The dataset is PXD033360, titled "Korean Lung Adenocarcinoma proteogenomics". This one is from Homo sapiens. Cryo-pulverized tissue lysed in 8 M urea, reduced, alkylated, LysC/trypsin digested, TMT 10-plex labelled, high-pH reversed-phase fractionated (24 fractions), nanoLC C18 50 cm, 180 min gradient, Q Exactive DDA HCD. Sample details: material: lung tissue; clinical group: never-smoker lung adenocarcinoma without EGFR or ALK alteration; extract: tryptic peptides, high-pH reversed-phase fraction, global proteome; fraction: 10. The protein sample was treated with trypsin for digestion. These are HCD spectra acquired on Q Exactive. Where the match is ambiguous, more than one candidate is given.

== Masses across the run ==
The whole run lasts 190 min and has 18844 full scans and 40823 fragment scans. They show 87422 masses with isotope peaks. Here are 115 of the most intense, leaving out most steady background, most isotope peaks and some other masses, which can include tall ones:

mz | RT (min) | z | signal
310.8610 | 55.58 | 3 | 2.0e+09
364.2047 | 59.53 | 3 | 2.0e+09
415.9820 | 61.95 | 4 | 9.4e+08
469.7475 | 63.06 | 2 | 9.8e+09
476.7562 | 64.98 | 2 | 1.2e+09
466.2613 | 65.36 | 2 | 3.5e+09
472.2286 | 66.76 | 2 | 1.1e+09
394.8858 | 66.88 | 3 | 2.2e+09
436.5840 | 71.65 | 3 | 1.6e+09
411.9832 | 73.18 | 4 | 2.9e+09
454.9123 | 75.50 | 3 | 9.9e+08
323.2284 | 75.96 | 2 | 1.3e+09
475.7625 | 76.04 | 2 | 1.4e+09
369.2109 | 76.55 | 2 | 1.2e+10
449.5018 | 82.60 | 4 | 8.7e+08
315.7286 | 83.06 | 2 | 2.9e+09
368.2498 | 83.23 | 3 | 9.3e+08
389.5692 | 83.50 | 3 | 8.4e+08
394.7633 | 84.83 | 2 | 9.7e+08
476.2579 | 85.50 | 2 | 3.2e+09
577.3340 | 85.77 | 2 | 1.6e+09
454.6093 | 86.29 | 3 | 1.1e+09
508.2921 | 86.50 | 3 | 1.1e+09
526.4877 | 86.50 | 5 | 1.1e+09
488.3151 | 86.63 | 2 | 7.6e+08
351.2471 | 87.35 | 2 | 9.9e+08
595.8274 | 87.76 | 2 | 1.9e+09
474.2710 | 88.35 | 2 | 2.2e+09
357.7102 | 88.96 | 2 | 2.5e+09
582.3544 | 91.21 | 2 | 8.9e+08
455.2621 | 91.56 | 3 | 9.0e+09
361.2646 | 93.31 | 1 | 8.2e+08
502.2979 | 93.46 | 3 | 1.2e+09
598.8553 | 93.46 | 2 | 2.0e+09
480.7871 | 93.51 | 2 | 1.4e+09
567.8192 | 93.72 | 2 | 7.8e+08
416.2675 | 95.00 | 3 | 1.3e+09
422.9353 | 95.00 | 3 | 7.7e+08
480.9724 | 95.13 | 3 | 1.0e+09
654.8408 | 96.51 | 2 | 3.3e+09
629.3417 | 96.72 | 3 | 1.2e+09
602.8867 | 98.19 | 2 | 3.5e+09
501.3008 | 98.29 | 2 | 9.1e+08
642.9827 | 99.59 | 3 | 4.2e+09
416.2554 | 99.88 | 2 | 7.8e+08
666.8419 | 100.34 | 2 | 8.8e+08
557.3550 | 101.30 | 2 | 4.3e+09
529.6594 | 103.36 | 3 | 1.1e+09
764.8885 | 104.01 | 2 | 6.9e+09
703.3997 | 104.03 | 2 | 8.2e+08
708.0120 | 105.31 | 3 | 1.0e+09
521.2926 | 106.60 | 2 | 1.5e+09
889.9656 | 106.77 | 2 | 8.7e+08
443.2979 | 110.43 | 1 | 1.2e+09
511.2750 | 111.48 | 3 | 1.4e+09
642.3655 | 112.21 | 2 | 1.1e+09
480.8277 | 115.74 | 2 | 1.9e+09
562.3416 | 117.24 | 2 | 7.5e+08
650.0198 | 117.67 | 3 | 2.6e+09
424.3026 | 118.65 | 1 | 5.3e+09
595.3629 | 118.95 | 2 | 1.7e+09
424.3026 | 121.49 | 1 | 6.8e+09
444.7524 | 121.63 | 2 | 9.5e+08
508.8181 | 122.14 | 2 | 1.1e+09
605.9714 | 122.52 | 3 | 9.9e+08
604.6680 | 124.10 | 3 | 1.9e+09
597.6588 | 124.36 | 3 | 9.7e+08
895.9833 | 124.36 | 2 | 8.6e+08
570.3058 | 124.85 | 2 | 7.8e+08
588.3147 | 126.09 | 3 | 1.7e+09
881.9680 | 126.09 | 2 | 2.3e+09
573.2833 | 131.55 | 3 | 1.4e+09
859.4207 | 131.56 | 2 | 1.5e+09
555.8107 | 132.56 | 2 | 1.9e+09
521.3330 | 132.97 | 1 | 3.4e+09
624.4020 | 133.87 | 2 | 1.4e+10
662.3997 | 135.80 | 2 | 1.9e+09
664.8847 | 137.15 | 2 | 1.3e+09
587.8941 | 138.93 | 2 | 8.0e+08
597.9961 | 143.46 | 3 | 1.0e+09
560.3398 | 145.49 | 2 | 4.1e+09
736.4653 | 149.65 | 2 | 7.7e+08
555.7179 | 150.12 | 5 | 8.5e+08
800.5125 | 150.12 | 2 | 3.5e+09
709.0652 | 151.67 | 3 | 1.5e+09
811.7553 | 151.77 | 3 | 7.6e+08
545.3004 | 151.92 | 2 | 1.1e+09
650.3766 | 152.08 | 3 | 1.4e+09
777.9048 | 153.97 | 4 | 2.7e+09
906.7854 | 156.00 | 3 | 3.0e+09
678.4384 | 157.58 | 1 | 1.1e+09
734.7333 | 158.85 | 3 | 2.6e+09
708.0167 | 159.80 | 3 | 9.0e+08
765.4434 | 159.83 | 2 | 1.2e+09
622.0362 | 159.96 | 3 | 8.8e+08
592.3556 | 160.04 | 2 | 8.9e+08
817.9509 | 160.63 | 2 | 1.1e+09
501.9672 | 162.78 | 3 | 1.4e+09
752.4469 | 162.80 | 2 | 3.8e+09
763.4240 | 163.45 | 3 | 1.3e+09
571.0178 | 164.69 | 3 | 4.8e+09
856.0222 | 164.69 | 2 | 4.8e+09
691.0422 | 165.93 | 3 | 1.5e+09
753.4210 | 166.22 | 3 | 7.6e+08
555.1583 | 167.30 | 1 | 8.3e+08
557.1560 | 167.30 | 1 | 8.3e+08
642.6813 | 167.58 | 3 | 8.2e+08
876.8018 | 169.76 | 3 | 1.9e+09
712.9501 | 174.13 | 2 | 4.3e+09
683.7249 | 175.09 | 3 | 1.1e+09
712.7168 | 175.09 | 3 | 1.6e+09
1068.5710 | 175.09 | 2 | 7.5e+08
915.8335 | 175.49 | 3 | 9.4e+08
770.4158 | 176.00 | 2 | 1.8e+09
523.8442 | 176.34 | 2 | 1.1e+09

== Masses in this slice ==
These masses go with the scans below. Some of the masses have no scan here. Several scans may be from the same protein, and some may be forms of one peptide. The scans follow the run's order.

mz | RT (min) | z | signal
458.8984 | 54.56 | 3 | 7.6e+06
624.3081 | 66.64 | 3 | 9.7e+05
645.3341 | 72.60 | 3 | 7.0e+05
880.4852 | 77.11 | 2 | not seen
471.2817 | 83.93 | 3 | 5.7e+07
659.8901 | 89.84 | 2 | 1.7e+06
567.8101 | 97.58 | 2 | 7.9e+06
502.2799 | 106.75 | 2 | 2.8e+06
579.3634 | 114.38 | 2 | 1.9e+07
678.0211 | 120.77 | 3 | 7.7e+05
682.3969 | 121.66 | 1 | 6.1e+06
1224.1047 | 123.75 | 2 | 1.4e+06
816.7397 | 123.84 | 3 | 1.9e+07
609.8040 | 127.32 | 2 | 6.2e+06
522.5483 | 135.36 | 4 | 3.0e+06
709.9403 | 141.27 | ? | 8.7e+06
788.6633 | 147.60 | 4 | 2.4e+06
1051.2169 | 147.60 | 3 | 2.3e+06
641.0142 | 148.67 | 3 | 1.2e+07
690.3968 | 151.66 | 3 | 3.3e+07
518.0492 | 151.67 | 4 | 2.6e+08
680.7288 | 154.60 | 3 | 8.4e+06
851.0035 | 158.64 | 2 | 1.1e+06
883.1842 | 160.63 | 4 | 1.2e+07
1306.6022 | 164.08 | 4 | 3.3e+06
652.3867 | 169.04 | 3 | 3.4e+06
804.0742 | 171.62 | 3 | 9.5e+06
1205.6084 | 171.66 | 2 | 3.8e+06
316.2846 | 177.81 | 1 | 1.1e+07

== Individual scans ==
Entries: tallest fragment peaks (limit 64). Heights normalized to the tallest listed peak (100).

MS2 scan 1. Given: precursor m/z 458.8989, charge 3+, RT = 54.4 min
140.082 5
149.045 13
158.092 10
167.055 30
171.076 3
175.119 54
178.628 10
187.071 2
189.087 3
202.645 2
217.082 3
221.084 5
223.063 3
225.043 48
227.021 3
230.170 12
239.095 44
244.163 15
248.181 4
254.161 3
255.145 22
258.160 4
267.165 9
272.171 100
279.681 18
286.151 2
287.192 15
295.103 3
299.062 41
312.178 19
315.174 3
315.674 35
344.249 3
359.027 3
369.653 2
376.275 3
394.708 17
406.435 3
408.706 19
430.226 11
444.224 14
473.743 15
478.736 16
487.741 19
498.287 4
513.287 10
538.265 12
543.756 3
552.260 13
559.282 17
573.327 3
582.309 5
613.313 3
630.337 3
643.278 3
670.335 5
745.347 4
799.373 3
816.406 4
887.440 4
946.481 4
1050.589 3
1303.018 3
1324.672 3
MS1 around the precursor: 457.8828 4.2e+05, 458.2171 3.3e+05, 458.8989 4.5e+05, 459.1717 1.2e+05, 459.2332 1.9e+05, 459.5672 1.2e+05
Best hit: [TMT6plex]-REDGEASEPR, probability 99%
Protein: Chloride intracellular channel protein 6 (CLIC6, Q96NY7)
Explained peaks:
y1	175.12
y2	272.17
y5	559.28
y7	745.35
b2 2+	258.16
b3	630.34
b3 2+	315.67
b5	816.41
b5 2+	408.71
b6	887.44
b6 2+	444.22
b7 2+	487.74
b8 2+	552.26
y1-NH3	158.09
y2-H2O	254.16
y2-NH3	255.15
b2-NH3	498.29
b3-NH3	613.31
b4-NH3	670.34
b5-NH3	799.37
b7-H2O 2+	478.74
int(GE)	187.07
int(SE-CO)	189.09
int(SE)	217.08
tag ion	230.17

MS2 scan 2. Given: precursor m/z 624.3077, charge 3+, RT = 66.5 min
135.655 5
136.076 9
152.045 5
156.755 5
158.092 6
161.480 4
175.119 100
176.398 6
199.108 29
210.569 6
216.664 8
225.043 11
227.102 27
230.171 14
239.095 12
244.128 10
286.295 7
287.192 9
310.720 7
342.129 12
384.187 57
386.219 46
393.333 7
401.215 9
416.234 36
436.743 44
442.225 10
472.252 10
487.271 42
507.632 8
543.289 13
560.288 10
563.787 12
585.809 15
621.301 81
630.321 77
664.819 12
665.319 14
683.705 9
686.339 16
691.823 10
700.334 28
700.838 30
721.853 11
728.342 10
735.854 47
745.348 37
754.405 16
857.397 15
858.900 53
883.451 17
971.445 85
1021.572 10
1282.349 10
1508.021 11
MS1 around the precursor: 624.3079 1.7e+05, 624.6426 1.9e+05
Best hit: [TMT6plex]-GEAQREPEDSAAPER, probability 99%
Protein: Chloride intracellular channel protein 6 (CLIC6, Q96NY7)
Explained peaks:
y1	175.12
y3	401.22
y4	472.25
y5	543.29
y6	630.32
y7	745.35
y9	971.45
y13 2+	728.34
b1	287.19
b2	416.23
b3	487.27
b5 2+	386.22
b8 2+	563.79
b9 2+	621.30
b10 2+	664.82
b11 2+	700.33
b12 2+	735.85
y1-NH3	158.09
y3-NH3	384.19
b5-NH3	754.41
b6-NH3	883.45
b6-NH3 2+	442.23
b11-NH3 2+	691.82
int(EP-CO)	199.11
int(EP)	227.10
int(PED)	342.13
tag ion	230.17
b10 2+ iso1	665.32
b11 2+ iso1	700.84

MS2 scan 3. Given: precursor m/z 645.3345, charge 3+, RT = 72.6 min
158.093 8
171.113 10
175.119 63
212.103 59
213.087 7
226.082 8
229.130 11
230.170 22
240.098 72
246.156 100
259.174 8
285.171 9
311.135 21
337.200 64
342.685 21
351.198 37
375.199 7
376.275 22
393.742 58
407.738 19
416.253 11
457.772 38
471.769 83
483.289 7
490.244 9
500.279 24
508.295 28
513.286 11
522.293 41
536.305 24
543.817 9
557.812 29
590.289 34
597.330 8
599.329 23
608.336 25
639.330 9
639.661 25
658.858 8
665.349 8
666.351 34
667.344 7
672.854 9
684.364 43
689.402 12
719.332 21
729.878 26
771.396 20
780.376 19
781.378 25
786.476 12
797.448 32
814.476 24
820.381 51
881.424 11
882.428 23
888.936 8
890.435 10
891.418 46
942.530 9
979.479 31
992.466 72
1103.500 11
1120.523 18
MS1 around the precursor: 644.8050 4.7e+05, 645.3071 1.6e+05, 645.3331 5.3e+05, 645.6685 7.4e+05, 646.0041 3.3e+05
Best hit: [TMT6plex]-RNNSLQTATENTQ[Deamidated]AR, probability 99%
Protein: FK506-binding protein 15 (FKBP15, Q5T1M5)
Explained peaks:
y1	175.12
y2	246.16
y3	375.20
y5	590.29
y6	719.33
y7	820.38
y8	891.42
y9	992.47
y10	1120.52
b4 2+	351.20
b5	814.48
b5 2+	407.74
b6	942.53
b6 2+	471.77
b7 2+	522.29
b8 2+	557.81
b9 2+	608.34
b10 2+	672.85
b11 2+	729.88
y1-NH3	158.09
y2-NH3	229.13
y10-NH3	1103.50
b2-NH3	483.29
b3-NH3	597.33
b4-NH3	684.36
b4-NH3 2+	342.69
b5-NH3	797.45
b7-H2O 2+	513.29
b9-H2O 2+	599.33
b12-H2O 2+	771.40
a5	786.48
p-H2O 3+	639.33
p-NH3 3+	639.66
tag ion	230.17

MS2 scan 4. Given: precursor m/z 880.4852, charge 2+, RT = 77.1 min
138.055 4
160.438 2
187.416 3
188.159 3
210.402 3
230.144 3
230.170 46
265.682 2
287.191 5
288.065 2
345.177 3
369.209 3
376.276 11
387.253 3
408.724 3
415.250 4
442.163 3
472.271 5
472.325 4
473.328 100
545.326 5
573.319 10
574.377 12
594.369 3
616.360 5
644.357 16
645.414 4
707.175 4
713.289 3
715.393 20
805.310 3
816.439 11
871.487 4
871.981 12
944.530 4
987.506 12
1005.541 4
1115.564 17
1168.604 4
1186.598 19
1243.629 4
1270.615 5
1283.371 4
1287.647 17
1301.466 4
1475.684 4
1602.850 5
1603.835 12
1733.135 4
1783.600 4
Best hit: [TMT6plex]-GQGTAATGNQATPK[TMT6plex], probability 99%
Protein: FK506-binding protein 15 (FKBP15, Q5T1M5)
Explained peaks:
y1	376.28
y2	473.33
y3	574.38
y4	645.41
y7	944.53
b1	287.19
b2	415.25
b3	472.27
b4	573.32
b5	644.36
b6	715.39
b7	816.44
b9	987.51
b10	1115.56
b11	1186.60
b12	1287.65
b12-NH3	1270.62
a2	387.25
a4	545.33
a5	616.36
p-H2O 2+	871.49
p-NH3 2+	871.98
int(TAAT)	345.18
tag ion	230.17

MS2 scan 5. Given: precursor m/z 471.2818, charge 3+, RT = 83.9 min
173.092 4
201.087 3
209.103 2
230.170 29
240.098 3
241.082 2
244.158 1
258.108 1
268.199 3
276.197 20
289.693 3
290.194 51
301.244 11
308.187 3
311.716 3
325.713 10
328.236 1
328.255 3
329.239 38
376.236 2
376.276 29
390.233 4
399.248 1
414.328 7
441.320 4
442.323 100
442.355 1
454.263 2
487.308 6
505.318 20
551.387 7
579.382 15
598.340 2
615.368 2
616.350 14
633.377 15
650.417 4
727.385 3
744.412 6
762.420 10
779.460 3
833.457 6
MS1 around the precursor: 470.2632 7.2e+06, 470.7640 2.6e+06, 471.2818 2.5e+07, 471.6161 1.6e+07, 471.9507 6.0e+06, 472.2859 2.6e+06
Best hit: [TMT6plex]-VLHAEQEK[TMT6plex], probability 99%
Protein: FK506-binding protein 15 (FKBP15, Q5T1M5)
Explained peaks:
y1	376.28
y2	505.32
y3	633.38
y4	762.42
y5	833.46
b1	329.24
b2	442.32
b3	579.38
b3 2+	290.19
b4	650.42
b4 2+	325.71
b5	779.46
b5 2+	390.23
b6 2+	454.26
y2-H2O	487.31
y2-H2O 2+	244.16
y3-H2O	615.37
y3-NH3	616.35
y3-H2O 2+	308.19
y4-H2O	744.41
a1	301.24
a2	414.33
a3	551.39
int(AE-CO)	173.09
int(AE)	201.09
int(HA)	209.10
int(EQ-H2O)	240.10
int(EQ)	258.11
tag ion	230.17

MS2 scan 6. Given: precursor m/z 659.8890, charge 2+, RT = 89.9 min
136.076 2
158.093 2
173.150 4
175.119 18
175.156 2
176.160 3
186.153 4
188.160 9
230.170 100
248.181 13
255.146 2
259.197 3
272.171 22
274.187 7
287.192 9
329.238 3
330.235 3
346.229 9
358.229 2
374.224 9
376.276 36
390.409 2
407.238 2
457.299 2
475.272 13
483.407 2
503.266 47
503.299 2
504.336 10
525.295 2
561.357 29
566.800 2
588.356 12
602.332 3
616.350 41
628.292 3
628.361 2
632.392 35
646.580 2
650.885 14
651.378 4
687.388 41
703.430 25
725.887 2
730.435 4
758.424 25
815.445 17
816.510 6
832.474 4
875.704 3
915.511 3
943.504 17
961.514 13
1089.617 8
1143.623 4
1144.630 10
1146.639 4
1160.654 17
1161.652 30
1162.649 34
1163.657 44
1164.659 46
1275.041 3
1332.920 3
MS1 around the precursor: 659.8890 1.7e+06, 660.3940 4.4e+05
Best hit: [TMT6plex]-GSQ[Deamidated]LAAGQK[TMT6plex], probability 99%
Protein: Antigen peptide transporter 2 (TAP2, Q03519)
Explained peaks:
y1	376.28
y2	504.34
y3	561.36
y4	632.39
y5	703.43
y6	816.51
b1	287.19
b2	374.22
b3	503.27
b4	616.35
b5	687.39
b6	758.42
b7	815.45
b8	943.50
a1	259.20
a2	346.23
a3	475.27
a4	588.36
a8	915.51
p-H2O 2+	650.89
p-NH3 2+	651.38
tag ion	230.17

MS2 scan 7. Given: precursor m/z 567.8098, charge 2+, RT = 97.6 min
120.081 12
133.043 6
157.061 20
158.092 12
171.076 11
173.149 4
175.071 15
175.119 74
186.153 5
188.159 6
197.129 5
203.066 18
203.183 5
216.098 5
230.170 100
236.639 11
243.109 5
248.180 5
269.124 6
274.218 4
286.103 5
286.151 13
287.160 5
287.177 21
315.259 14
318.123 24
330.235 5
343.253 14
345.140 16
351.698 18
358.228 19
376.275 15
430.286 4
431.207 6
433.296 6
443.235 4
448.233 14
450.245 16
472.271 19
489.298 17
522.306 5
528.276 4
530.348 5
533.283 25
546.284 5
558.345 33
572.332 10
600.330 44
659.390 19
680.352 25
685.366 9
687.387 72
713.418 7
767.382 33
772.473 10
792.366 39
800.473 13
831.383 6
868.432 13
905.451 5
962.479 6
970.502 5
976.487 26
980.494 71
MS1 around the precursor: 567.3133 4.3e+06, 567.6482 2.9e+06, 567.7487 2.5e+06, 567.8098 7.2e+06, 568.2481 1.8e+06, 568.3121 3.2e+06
Best hit: [TMT6plex]-LSQEIC[Carbamidomethyl]R, probability 95%
Protein: Malonate--CoA ligase ACSF3, mitochondrial (ACSF3, Q4G176)
Explained peaks:
y1	175.12
y3	448.23
y6	792.37
b1	343.25
b2	430.29
b3	558.35
b4	687.39
b5	800.47
y1-NH3	158.09
y2-NH3	318.12
y3-NH3	431.21
a1	315.26
a3	530.35
a4	659.39
a5	772.47
int(SQE)	345.14
Imm-C(cam)	133.04
tag ion	230.17

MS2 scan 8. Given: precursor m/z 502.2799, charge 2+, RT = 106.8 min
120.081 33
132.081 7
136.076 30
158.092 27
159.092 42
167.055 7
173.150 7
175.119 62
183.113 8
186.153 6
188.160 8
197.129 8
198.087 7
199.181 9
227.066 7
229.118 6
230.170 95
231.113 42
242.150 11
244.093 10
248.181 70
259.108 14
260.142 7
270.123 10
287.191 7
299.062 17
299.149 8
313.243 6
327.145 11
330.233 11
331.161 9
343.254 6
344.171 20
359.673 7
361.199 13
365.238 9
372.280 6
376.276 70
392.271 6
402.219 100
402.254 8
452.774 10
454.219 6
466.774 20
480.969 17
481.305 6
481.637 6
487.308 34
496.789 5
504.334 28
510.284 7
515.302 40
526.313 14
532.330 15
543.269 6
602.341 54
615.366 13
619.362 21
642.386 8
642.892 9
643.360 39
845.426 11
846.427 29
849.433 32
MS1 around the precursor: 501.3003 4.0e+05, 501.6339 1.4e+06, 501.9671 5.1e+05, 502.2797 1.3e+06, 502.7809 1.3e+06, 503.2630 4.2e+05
Best hit: no confident match

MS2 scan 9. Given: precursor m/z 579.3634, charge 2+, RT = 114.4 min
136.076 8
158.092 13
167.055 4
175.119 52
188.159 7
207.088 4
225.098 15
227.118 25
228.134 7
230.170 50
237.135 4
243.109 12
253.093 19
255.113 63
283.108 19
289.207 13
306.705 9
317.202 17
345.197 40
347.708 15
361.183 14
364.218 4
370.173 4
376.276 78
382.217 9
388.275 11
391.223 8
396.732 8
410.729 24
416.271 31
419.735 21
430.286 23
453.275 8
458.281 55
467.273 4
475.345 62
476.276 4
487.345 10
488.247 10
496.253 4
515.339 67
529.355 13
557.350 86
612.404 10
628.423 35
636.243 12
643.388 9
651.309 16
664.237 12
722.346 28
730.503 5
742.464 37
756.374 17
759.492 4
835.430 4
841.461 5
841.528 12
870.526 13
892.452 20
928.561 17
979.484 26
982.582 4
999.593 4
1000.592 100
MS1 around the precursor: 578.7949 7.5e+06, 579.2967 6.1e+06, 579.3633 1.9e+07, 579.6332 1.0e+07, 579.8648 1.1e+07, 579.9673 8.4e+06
Best hit: [TMT6plex]-SVVINQLR, probability 99%
Protein: Polymeric immunoglobulin receptor (PIGR, P01833)
Explained peaks:
y1	175.12
y5	643.39
y7	841.53
b1	317.20
b2	416.27
b3	515.34
b4	628.42
b5	742.46
b6	870.53
y1-NH3	158.09
a1	289.21
a2	388.28
a3	487.35
tag ion	230.17

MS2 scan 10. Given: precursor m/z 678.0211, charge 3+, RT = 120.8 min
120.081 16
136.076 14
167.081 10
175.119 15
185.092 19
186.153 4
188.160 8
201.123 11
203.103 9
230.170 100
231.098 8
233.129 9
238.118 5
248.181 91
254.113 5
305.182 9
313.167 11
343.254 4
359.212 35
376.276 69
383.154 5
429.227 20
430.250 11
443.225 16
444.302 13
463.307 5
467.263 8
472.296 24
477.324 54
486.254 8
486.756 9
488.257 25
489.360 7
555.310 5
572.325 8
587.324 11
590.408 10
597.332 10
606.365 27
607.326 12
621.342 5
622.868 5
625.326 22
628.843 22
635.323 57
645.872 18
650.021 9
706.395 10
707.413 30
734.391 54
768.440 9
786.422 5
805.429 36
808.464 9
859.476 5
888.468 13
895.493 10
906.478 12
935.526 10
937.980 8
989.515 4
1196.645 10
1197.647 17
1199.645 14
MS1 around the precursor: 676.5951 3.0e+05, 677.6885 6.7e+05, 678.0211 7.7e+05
Best hit: [TMT6plex]-EEFVATTESTTETK[TMT6plex] at M+1, probability 99%
Protein: Polymeric immunoglobulin receptor (PIGR, P01833)
Explained peaks:
y1	376.28
y2	477.32
y3	606.37
y4	707.41
y5	808.46
y6	895.49
b1	359.21
b2	488.26
b3	635.32
b4	734.39
b5	805.43
b6	906.48
b6-H2O	888.47
b7-H2O	989.52
a3	607.33
a4	706.40
int(TT-H2O)	185.09
int(TT)	203.10
int(TE)	231.10
Imm-F	120.08
tag ion	230.17

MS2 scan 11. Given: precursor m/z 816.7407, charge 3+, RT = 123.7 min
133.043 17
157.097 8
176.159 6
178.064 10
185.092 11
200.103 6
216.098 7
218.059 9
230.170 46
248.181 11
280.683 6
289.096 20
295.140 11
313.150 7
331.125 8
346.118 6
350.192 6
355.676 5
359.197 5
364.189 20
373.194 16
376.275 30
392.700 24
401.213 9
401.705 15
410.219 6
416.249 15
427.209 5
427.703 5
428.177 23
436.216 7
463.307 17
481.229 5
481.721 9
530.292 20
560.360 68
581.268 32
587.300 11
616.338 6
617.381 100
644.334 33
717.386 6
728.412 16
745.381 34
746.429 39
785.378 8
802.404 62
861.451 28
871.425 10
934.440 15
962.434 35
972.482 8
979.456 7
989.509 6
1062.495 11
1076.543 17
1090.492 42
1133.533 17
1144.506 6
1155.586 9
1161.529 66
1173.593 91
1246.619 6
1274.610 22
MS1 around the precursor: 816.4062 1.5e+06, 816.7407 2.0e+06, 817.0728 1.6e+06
Best hit: [TMT6plex]-WNNTGC[Carbamidomethyl]QALPSQDEGPSK[TMT6plex] at M+1, probability 99%
Protein: Polymeric immunoglobulin receptor (PIGR, P01833)
Explained peaks:
y1	376.28
y2	463.31
y3	560.36
y3 2+	280.68
y4	617.38
y5	746.43
y6	861.45
y7	989.51
y8	1076.54
y9	1173.59
y9 2+	587.30
b1	416.25
b2	530.29
b3	644.33
b4	745.38
b5	802.40
b6	962.43
b7	1090.49
b8	1161.53
b9	1274.61
y5-H2O	728.41
y7-NH3	972.48
y9-H2O	1155.59
b5-NH3	785.38
b8-NH3	1144.51
a3	616.34
a4	717.39
a6	934.44
a7	1062.50
a8	1133.53
a9	1246.62
int(PS-CO)	157.10
int(PS)	185.09
int(QA)	200.10
int(NT)	216.10
int(GC[Carbamidomethyl])	218.06
int(C[Carbamidomethyl]Q)	289.10
int(PSQ-H2O)	295.14
int(PSQ)	313.15
int(SQD)	331.13
int(GC[Carbamidomethyl]Q)	346.12
int(PSQD)	428.18
Imm-C(cam)	133.04
tag ion	230.17

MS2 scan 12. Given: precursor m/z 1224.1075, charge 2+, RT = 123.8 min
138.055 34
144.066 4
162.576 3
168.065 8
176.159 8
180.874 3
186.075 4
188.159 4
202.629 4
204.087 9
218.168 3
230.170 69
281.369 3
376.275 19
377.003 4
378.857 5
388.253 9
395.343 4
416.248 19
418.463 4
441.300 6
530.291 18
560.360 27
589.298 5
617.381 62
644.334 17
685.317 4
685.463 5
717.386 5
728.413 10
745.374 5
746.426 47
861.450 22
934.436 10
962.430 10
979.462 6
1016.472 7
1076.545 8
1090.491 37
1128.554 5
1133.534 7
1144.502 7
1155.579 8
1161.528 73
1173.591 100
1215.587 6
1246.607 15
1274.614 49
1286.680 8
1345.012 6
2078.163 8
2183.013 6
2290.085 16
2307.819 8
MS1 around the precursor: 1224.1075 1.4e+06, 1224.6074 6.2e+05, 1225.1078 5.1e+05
Best hit: [TMT6plex]-WNNTGC[Carbamidomethyl]QALPSQDEGPSK[TMT6plex], probability 99%
Protein: Polymeric immunoglobulin receptor (PIGR, P01833)
Explained peaks:
y1	376.28
y3	560.36
y4	617.38
y5	746.43
y6	861.45
y8	1076.55
y9	1173.59
y10	1286.68
y17 2+	1016.47
b1	416.25
b2	530.29
b3	644.33
b4	745.37
b6	962.43
b7	1090.49
b8	1161.53
b9	1274.61
y5-H2O	728.41
y9-H2O	1155.58
b8-NH3	1144.50
a1	388.25
a4	717.39
a6	934.44
a8	1133.53
p-NH3 2+	1215.59
tag ion	230.17

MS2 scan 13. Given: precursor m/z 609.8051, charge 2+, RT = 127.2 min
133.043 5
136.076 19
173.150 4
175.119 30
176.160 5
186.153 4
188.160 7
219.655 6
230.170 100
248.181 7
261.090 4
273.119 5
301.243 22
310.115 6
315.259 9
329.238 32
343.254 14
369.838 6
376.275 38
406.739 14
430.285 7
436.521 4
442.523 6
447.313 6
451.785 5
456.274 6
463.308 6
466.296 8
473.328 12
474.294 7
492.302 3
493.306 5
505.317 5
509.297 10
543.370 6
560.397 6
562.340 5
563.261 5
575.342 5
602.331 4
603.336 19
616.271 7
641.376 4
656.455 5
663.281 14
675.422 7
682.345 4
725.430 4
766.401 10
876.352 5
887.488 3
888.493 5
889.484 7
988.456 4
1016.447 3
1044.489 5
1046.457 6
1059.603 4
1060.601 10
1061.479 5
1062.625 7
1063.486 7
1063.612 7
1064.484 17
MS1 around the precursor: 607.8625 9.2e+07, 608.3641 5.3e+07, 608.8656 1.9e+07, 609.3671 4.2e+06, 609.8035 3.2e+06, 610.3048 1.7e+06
Best hit: [TMT6plex]-LMEYYDR, probability 90%
Protein: Malonate--CoA ligase ACSF3, mitochondrial (ACSF3, Q4G176)
Explained peaks:
y1	175.12
y4	616.27
y6	876.35
b1	343.25
b2	474.29
b3	603.34
b4	766.40
b6	1044.49
y2-NH3	273.12
a1	315.26
a3	575.34
Imm-Y	136.08
tag ion	230.17

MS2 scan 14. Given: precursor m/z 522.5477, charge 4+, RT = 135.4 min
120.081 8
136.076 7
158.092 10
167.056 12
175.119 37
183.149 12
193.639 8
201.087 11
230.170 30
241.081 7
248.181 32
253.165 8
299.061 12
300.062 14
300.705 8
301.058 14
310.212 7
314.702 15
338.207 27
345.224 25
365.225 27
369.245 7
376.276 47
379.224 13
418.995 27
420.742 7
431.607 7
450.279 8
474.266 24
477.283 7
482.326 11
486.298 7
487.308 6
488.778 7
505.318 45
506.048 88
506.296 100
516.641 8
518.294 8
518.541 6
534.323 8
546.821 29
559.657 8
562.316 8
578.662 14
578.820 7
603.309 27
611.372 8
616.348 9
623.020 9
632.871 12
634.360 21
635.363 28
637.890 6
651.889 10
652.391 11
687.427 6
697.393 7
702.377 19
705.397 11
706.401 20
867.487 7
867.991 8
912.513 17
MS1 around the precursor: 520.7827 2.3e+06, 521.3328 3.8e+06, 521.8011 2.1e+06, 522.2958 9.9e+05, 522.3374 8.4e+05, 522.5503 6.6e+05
Best hit: [TMT6plex]-RLEEM[Oxidation]LRPLVEEGLR at M+2, probability 98%
Protein: Delta-aminolevulinic acid dehydratase (ALAD, P13716)
Explained peaks:
y1	175.12
y3	345.22
y4	474.27
y5	603.31
y6	702.38
y8	912.51
b1 2+	193.64
b3 2+	314.70
b4 2+	379.22
y1-NH3	158.09
b2-NH3	482.33
b3-NH3	611.37
b7-NH3 2+	578.82
p-CH4SO 4+	506.05
int(PLV)	310.21
tag ion	230.17
p-CH4SO 4+ iso1	506.30

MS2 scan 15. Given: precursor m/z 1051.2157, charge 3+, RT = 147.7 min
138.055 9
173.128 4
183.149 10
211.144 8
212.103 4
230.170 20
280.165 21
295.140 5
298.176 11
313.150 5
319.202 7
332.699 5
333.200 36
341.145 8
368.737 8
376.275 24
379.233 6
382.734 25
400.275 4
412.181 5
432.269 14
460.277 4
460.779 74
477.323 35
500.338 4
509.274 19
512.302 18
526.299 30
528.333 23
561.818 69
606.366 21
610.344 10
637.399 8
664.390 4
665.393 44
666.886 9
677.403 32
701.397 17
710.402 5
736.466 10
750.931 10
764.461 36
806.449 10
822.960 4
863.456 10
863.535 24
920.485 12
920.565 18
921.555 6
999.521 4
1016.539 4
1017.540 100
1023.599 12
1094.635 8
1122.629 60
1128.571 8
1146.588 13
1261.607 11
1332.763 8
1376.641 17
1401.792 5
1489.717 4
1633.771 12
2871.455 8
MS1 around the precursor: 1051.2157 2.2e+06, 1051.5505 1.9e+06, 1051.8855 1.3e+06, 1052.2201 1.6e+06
Best hit: [TMT6plex]-LGQHVVGMAPLSVGSLDDEPGGEAETK[TMT6plex], probability 99%
Protein: Elongation factor Ts, mitochondrial (TSFM, P43897)
Explained peaks:
y1	376.28
y2	477.32
y3	606.37
y4	677.40
y5	806.45
y7	920.49
y8	1017.54
y8 2+	509.27
y9	1146.59
y10	1261.61
y11	1376.64
y12	1489.72
y14	1633.77
b2	400.28
b3	528.33
b4	665.39
b4 2+	333.20
b5	764.46
b5 2+	382.73
b6	863.54
b6 2+	432.27
b7 2+	460.78
b8 2+	526.30
b9	1122.63
b9 2+	561.82
b10 2+	610.34
b11	1332.76
b11 2+	666.89
b12 2+	710.40
y8-H2O	999.52
y9-H2O	1128.57
b12-H2O	1401.79
b12-H2O 2+	701.40
b13-H2O 2+	750.93
b15-H2O 2+	822.96
a3	500.34
a4	637.40
a5	736.47
a9	1094.64
int(PL-CO)	183.15
int(PL)	211.14
int(PGG)	212.10
int(PLS-H2O)	280.17
int(PLS)	298.18
int(EPGG)	341.15
int(PGGEA)	412.18
tag ion	230.17

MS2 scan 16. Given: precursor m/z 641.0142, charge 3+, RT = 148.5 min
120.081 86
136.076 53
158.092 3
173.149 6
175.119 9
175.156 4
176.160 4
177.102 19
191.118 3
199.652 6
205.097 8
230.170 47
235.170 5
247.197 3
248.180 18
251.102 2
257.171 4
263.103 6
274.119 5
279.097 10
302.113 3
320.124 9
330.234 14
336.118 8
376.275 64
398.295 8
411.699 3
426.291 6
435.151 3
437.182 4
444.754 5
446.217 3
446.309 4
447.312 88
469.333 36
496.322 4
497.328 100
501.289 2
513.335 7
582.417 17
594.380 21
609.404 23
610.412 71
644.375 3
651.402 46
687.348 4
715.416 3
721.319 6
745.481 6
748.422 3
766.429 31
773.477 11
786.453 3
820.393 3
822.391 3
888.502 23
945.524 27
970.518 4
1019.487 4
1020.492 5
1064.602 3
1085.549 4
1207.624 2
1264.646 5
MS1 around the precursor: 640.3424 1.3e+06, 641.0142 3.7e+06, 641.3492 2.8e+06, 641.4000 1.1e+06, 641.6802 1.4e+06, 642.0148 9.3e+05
Best hit: [TMT6plex]-MAC[Carbamidomethyl]EVAAGLAAMHK[TMT6plex] at M+3, probability 85%; else none of these, probability 15%
Protein: Serine/threonine-protein kinase LMTK2 (LMTK2, Q8IWU2)
Explained peaks:
y1	376.28
y2	513.34
y2 2+	257.17
y3	644.38
y4	715.42
y5	786.45
b4	721.32
b5	820.39
b8	1019.49
tag ion	230.17
b8 iso1	1020.49

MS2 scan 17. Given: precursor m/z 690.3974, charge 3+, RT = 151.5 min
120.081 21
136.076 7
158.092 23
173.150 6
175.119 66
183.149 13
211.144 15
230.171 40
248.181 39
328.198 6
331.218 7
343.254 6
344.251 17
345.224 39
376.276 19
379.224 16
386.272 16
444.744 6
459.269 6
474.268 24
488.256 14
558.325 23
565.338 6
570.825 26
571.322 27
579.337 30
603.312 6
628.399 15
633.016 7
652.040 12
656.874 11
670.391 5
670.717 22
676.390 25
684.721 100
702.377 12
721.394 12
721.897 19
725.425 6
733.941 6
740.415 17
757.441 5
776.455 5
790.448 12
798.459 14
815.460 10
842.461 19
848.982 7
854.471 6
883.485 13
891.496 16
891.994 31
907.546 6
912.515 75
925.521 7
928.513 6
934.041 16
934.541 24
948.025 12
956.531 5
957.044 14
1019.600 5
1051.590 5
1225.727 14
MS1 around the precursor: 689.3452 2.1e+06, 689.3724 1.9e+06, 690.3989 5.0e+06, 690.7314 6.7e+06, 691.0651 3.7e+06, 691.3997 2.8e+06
Best hit: [TMT6plex]-RLEEMLRPLVEEGLR, probability 99%
Protein: Delta-aminolevulinic acid dehydratase (ALAD, P13716)
Explained peaks:
y1	175.12
y3	345.22
y4	474.27
y5	603.31
y6	702.38
y7	815.46
y8	912.52
y11 2+	656.87
y12 2+	721.39
y14 2+	842.46
b1	386.27
b3	628.40
b4	757.44
b4 2+	379.22
b5 2+	444.74
b7 2+	579.34
b10 2+	733.94
b11 2+	798.46
b13 2+	891.50
y1-NH3	158.09
y3-NH3	328.20
y9-NH3	1051.59
b4-NH3	740.42
b7-NH3 2+	570.83
b10-NH3 2+	725.43
b12-NH3 2+	854.47
p-NH3 3+	684.72
int(PL-CO)	183.15
int(PL)	211.14
tag ion	230.17
b7-NH3 2+ iso1	571.32
y12 2+ iso1	721.90
b13 2+ iso1	891.99

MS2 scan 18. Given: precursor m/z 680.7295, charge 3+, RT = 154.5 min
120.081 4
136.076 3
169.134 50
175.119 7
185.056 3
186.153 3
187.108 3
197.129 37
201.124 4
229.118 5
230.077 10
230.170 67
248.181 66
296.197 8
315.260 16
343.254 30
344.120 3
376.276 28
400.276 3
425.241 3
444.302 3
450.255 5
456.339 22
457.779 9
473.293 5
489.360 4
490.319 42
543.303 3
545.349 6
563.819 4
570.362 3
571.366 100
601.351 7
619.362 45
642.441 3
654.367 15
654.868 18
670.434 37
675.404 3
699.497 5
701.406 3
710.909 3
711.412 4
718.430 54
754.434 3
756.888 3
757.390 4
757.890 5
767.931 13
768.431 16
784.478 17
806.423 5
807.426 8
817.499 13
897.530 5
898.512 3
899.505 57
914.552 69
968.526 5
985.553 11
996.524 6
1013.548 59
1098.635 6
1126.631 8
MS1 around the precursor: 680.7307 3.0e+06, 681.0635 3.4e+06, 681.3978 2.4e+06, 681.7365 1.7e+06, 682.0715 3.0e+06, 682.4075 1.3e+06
Best hit: [TMT6plex]-ILDVNDNIPVVENK[TMT6plex], probability 99%
Protein: Desmoglein-2 (DSG2, Q14126)
Explained peaks:
y1	376.28
y2	490.32
y3	619.36
y4	718.43
y5	817.50
y6	914.55
y6 2+	457.78
b1	343.25
b2	456.34
b3	571.37
b4	670.43
b5	784.48
b6	899.51
b7	1013.55
b8	1126.63
y2-NH3	473.29
y3-H2O	601.35
y4-NH3	701.41
y6-NH3	897.53
b7-NH3	996.52
a1	315.26
a4	642.44
a7	985.55
a8	1098.64
int(PV-CO)	169.13
int(PV)	197.13
int(LD-CO)	201.12
int(LD)	229.12
int(ND)	230.08
int(PVV)	296.20
int(NDN)	344.12
int(PVVE)	425.24
tag ion	230.17

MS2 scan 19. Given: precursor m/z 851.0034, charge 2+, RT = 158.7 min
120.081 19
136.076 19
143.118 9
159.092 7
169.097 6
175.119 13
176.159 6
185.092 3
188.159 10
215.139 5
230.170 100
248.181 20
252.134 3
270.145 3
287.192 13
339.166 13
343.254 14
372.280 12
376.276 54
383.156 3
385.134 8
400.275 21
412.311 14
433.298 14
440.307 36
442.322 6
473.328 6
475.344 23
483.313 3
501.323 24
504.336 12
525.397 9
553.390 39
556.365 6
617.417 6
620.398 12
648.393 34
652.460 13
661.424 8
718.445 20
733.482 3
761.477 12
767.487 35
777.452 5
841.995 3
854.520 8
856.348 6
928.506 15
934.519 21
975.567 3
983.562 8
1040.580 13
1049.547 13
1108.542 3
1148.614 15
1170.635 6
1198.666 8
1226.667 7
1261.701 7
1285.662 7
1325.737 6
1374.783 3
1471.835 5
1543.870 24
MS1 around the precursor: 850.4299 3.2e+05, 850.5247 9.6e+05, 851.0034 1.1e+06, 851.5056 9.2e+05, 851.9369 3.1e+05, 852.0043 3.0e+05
Best hit: [TMT6plex]-PLLVDSEGWVK[TMT6plex], probability 99%
Protein: Polymeric immunoglobulin receptor (PIGR, P01833)
Explained peaks:
y1	376.28
y2	475.34
y3	661.42
y4	718.45
y6	934.52
y7	1049.55
y8	1148.61
y9	1261.70
y10	1374.78
b2	440.31
b3	553.39
b4	652.46
b5	767.49
b6	854.52
b7	983.56
b8	1040.58
b9	1226.67
b10	1325.74
a2	412.31
a3	525.40
a9	1198.67
p-H2O 2+	842.00
Imm-W	159.09
tag ion	230.17

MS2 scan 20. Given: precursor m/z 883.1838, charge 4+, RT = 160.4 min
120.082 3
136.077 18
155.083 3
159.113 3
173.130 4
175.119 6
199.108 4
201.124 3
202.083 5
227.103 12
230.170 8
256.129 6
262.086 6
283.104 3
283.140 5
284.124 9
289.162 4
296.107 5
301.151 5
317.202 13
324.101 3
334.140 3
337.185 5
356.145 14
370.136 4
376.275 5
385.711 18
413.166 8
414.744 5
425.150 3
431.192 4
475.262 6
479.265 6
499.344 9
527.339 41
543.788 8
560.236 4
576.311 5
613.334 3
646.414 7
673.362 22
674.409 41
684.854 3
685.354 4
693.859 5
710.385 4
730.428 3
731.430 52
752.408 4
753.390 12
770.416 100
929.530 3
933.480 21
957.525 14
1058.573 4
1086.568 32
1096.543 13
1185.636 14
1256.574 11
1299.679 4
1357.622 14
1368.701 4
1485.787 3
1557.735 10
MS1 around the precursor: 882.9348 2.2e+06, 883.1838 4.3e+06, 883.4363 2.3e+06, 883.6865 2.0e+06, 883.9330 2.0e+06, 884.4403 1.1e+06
Best hit: [TMT6plex]-SPIFGPEEVNSVEGNSVSITC[Carbamidomethyl]YYPPTSVNR at M+1, probability 95%
Protein: Polymeric immunoglobulin receptor (PIGR, P01833)
Explained peaks:
y1	175.12
y2	289.16
y4	475.26
y5	576.31
y6	673.36
y6 2+	337.19
y7	770.42
y7 2+	385.71
y8	933.48
y9	1096.54
y10	1256.57
y11	1357.62
y13	1557.74
b1	317.20
b3	527.34
b4	674.41
b5	731.43
b7	957.53
b8	1086.57
b9	1185.64
b10	1299.68
b12	1485.79
y7-H2O	752.41
y7-NH3	753.39
b11-H2O	1368.70
a3	499.34
a4	646.41
a7	929.53
a8	1058.57
int(GP)	155.08
int(SI-CO)	173.13
int(PT)	199.11
int(SI)	201.12
int(NS)	202.08
int(PE)	227.10
int(TC[Carbamidomethyl])	262.09
int(VNS-H2O)	283.14
int(GPE)	284.12
int(C[Carbamidomethyl]Y-CO)	296.11
int(VNS)	301.15
int(C[Carbamidomethyl]Y)	324.10
int(PEE)	356.15
int(GPEE)	413.17
int(TC[Carbamidomethyl]Y)	425.15
int(FGPE)	431.19
Imm-F	120.08
Imm-Y	136.08
tag ion	230.17

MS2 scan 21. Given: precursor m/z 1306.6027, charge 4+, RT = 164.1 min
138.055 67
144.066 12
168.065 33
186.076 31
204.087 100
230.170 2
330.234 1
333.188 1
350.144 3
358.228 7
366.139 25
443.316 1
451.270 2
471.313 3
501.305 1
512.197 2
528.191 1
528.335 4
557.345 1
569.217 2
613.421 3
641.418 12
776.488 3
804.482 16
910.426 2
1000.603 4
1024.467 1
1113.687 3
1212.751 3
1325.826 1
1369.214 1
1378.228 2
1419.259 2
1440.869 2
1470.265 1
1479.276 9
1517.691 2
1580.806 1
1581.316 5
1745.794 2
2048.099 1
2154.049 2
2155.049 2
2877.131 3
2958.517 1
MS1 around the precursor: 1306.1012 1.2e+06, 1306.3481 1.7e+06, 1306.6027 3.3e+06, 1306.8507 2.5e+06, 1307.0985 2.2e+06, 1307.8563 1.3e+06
Best hit: [TMT6plex]-QIGLYPVLVIDSSGYVNPNYTGR carrying about 2467 Da of N-glycan of unsettled composition, taking the precursor as the M+2 isotope peak, probability 90%
Protein: Polymeric immunoglobulin receptor (PIGR, P01833)
Explained peaks:
y3	333.19
b1	358.23
b2	471.31
b3	528.34
b4	641.42
b5	804.48
b7	1000.60
b8	1113.69
b9	1212.75
b11	1440.87
a1	330.23
a2	443.32
a4	613.42
a5	776.49
oxonium HexNAc fragment	138.06
oxonium HexNAc fragment	144.07
oxonium HexNAc-2H2O	168.07
oxonium HexNAc-H2O	186.08
oxonium HexNAc	204.09
oxonium HexHexNAc	366.14
oxonium HexHexNAcFuc	512.20
oxonium Hex2HexNAc	528.19
Y1 2+	1479.28
Y2 2+	1580.81
tag ion	230.17
Y2 2+ iso1	1581.32

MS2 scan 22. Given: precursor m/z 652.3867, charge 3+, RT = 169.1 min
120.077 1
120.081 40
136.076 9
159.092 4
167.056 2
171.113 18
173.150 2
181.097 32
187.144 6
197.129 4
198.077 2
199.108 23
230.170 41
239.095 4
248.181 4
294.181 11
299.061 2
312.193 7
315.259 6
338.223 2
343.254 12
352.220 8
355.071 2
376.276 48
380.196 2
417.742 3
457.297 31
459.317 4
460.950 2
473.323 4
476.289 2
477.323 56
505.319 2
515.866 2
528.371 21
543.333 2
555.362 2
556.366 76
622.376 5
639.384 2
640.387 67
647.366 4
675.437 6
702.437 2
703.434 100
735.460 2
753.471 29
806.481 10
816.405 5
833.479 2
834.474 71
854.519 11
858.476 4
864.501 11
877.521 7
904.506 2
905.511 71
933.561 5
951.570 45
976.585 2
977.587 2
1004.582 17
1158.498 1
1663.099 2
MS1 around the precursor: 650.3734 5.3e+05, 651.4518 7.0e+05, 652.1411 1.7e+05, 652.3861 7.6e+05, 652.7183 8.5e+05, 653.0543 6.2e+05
Best hit: [TMT6plex]-INVFMAVPTIYTK[TMT6plex], probability 99%
Protein: Malonate--CoA ligase ACSF3, mitochondrial (ACSF3, Q4G176)
Explained peaks:
y1	376.28
y2	477.32
y3	640.39
y4	753.47
y5	854.52
y6	951.57
y6 2+	476.29
b1	343.25
b2	457.30
b3	556.37
b4	703.43
b5	834.47
b6	905.51
b7	1004.58
y2-H2O	459.32
y3-H2O	622.38
y4-H2O	735.46
y6-H2O	933.56
a1	315.26
a3	528.37
a4	675.44
a5	806.48
a6	877.52
a7	976.59
int(AV)	171.11
int(PT-H2O)	181.10
int(VP)	197.13
int(PT)	199.11
int(PTI-H2O)	294.18
int(PTI)	312.19
Imm-F	120.08
Imm-Y	136.08
tag ion	230.17
a7 iso1	977.59

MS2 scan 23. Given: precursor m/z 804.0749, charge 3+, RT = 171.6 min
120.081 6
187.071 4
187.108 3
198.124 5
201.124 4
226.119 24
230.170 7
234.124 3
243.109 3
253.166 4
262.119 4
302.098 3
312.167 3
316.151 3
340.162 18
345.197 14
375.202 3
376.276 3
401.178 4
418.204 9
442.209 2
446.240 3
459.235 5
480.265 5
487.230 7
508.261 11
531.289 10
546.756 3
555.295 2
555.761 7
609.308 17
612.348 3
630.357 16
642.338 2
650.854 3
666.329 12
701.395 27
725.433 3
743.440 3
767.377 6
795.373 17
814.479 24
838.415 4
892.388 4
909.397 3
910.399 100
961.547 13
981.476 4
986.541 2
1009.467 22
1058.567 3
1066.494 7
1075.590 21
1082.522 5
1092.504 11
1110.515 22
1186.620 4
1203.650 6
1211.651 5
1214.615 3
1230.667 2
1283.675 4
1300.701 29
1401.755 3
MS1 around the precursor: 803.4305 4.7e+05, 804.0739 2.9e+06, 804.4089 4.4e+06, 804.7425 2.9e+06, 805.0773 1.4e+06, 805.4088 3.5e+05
Best hit: [TMT6plex]-DYTGEDVTPQNFLAVLRGDA, probability 99%
Protein: Legumain (LGMN, Q99538)
Explained peaks:
y4	418.20
y5	531.29
y6	630.36
y7	701.40
y8	814.48
y9	961.55
y10	1075.59
y11	1203.65
y12	1300.70
y12 2+	650.85
y13	1401.76
b1	345.20
b2	508.26
b3	609.31
b4	666.33
b5	795.37
b6	910.40
b7	1009.47
b8	1110.52
y2-H2O	187.07
y4-NH3	401.18
y6-H2O	612.35
y10-NH3	1058.57
y11-NH3	1186.62
y12-NH3	1283.68
y12-NH3 2+	642.34
b6-H2O	892.39
b8-H2O	1092.50
a2	480.27
a5	767.38
a7	981.48
a8	1082.52
int(PQ-CO)	198.12
int(VT)	201.12
int(PQ)	226.12
int(NF-CO)	234.12
int(QN)	243.11
int(NF)	262.12
int(GED)	302.10
int(DVT)	316.15
int(PQN)	340.16
int(NFL)	375.20
int(NFLA)	446.24
int(PQNF)	487.23
Imm-F	120.08
tag ion	230.17

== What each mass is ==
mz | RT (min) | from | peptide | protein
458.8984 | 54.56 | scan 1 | [TMT6plex]-REDGEASEPR | CLIC6
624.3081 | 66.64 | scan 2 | [TMT6plex]-GEAQREPEDSAAPER | CLIC6
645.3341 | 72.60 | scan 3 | [TMT6plex]-RNNSLQTATENTQ[Deamidated]AR | FKBP15
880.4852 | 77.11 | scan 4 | [TMT6plex]-GQGTAATGNQATPK[TMT6plex] | FKBP15
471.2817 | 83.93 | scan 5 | [TMT6plex]-VLHAEQEK[TMT6plex] | FKBP15
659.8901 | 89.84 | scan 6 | [TMT6plex]-GSQ[Deamidated]LAAGQK[TMT6plex] | TAP2
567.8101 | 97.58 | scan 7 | [TMT6plex]-LSQEIC[Carbamidomethyl]R | ACSF3
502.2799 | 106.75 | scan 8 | no label | -
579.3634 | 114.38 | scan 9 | [TMT6plex]-SVVINQLR | PIGR
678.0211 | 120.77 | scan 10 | [TMT6plex]-EEFVATTESTTETK[TMT6plex] at M+1 | PIGR
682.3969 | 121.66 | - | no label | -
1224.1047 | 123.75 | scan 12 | [TMT6plex]-WNNTGC[Carbamidomethyl]QALPSQDEGPSK[TMT6plex] | PIGR
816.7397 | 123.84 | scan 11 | [TMT6plex]-WNNTGC[Carbamidomethyl]QALPSQDEGPSK[TMT6plex] at M+1 | PIGR
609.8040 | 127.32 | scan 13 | [TMT6plex]-LMEYYDR | ACSF3
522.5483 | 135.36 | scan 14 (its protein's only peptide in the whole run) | [TMT6plex]-RLEEM[Oxidation]LRPLVEEGLR at M+2 | ALAD (rests on one peptide)
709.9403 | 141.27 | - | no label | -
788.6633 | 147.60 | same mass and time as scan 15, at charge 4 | [TMT6plex]-LGQHVVGMAPLSVGSLDDEPGGEAETK[TMT6plex] | TSFM
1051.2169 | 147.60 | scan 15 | [TMT6plex]-LGQHVVGMAPLSVGSLDDEPGGEAETK[TMT6plex] | TSFM
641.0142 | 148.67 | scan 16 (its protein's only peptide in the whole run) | [TMT6plex]-MAC[Carbamidomethyl]EVAAGLAAMHK[TMT6plex] at M+3 | LMTK2 (rests on one peptide)
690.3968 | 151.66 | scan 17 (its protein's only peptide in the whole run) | [TMT6plex]-RLEEMLRPLVEEGLR | ALAD (rests on one peptide)
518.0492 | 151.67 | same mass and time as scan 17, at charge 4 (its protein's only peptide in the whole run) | [TMT6plex]-RLEEMLRPLVEEGLR | ALAD (rests on one peptide)
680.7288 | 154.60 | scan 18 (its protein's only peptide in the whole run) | [TMT6plex]-ILDVNDNIPVVENK[TMT6plex] | DSG2 (rests on one peptide)
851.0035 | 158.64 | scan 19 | [TMT6plex]-PLLVDSEGWVK[TMT6plex] | PIGR
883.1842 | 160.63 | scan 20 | [TMT6plex]-SPIFGPEEVNSVEGNSVSITC[Carbamidomethyl]YYPPTSVNR at M+1 | PIGR
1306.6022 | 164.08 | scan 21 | [TMT6plex]-QIGLYPVLVIDSSGYVNPNYTGR plus an N-glycan near 2467 Da; its composition is open, taking the precursor as the M+2 isotope peak | PIGR
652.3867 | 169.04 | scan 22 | [TMT6plex]-INVFMAVPTIYTK[TMT6plex] | ACSF3
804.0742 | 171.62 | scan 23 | [TMT6plex]-DYTGEDVTPQNFLAVLRGDA | LGMN
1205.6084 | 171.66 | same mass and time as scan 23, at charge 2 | [TMT6plex]-DYTGEDVTPQNFLAVLRGDA | LGMN
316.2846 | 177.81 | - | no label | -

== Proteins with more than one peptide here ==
- Scans 1 and 2: 2 peptides of Chloride intracellular channel protein 6 (CLIC6, Q96NY7). These scans cover residues 123-137 and 436-445 of its 704 residues.
- Scans 3, 4 and 5: 3 peptides of FK506-binding protein 15 (FKBP15, Q5T1M5). These scans cover residues 50-63 and 616-638 of its 1219 residues.
- Scans 7, 13 and 22: 3 peptides of Malonate--CoA ligase ACSF3, mitochondrial (ACSF3, Q4G176). These scans cover residues 78-84 and 287-306 of its 576 residues.
- Scans 9, 10, 11, 12, 19, 20 and 21: 6 peptides of Polymeric immunoglobulin receptor (PIGR, P01833). These scans cover residues 20-49, 168-190, 204-211, 396-406, 498-515 and 713-726 of its 764 residues.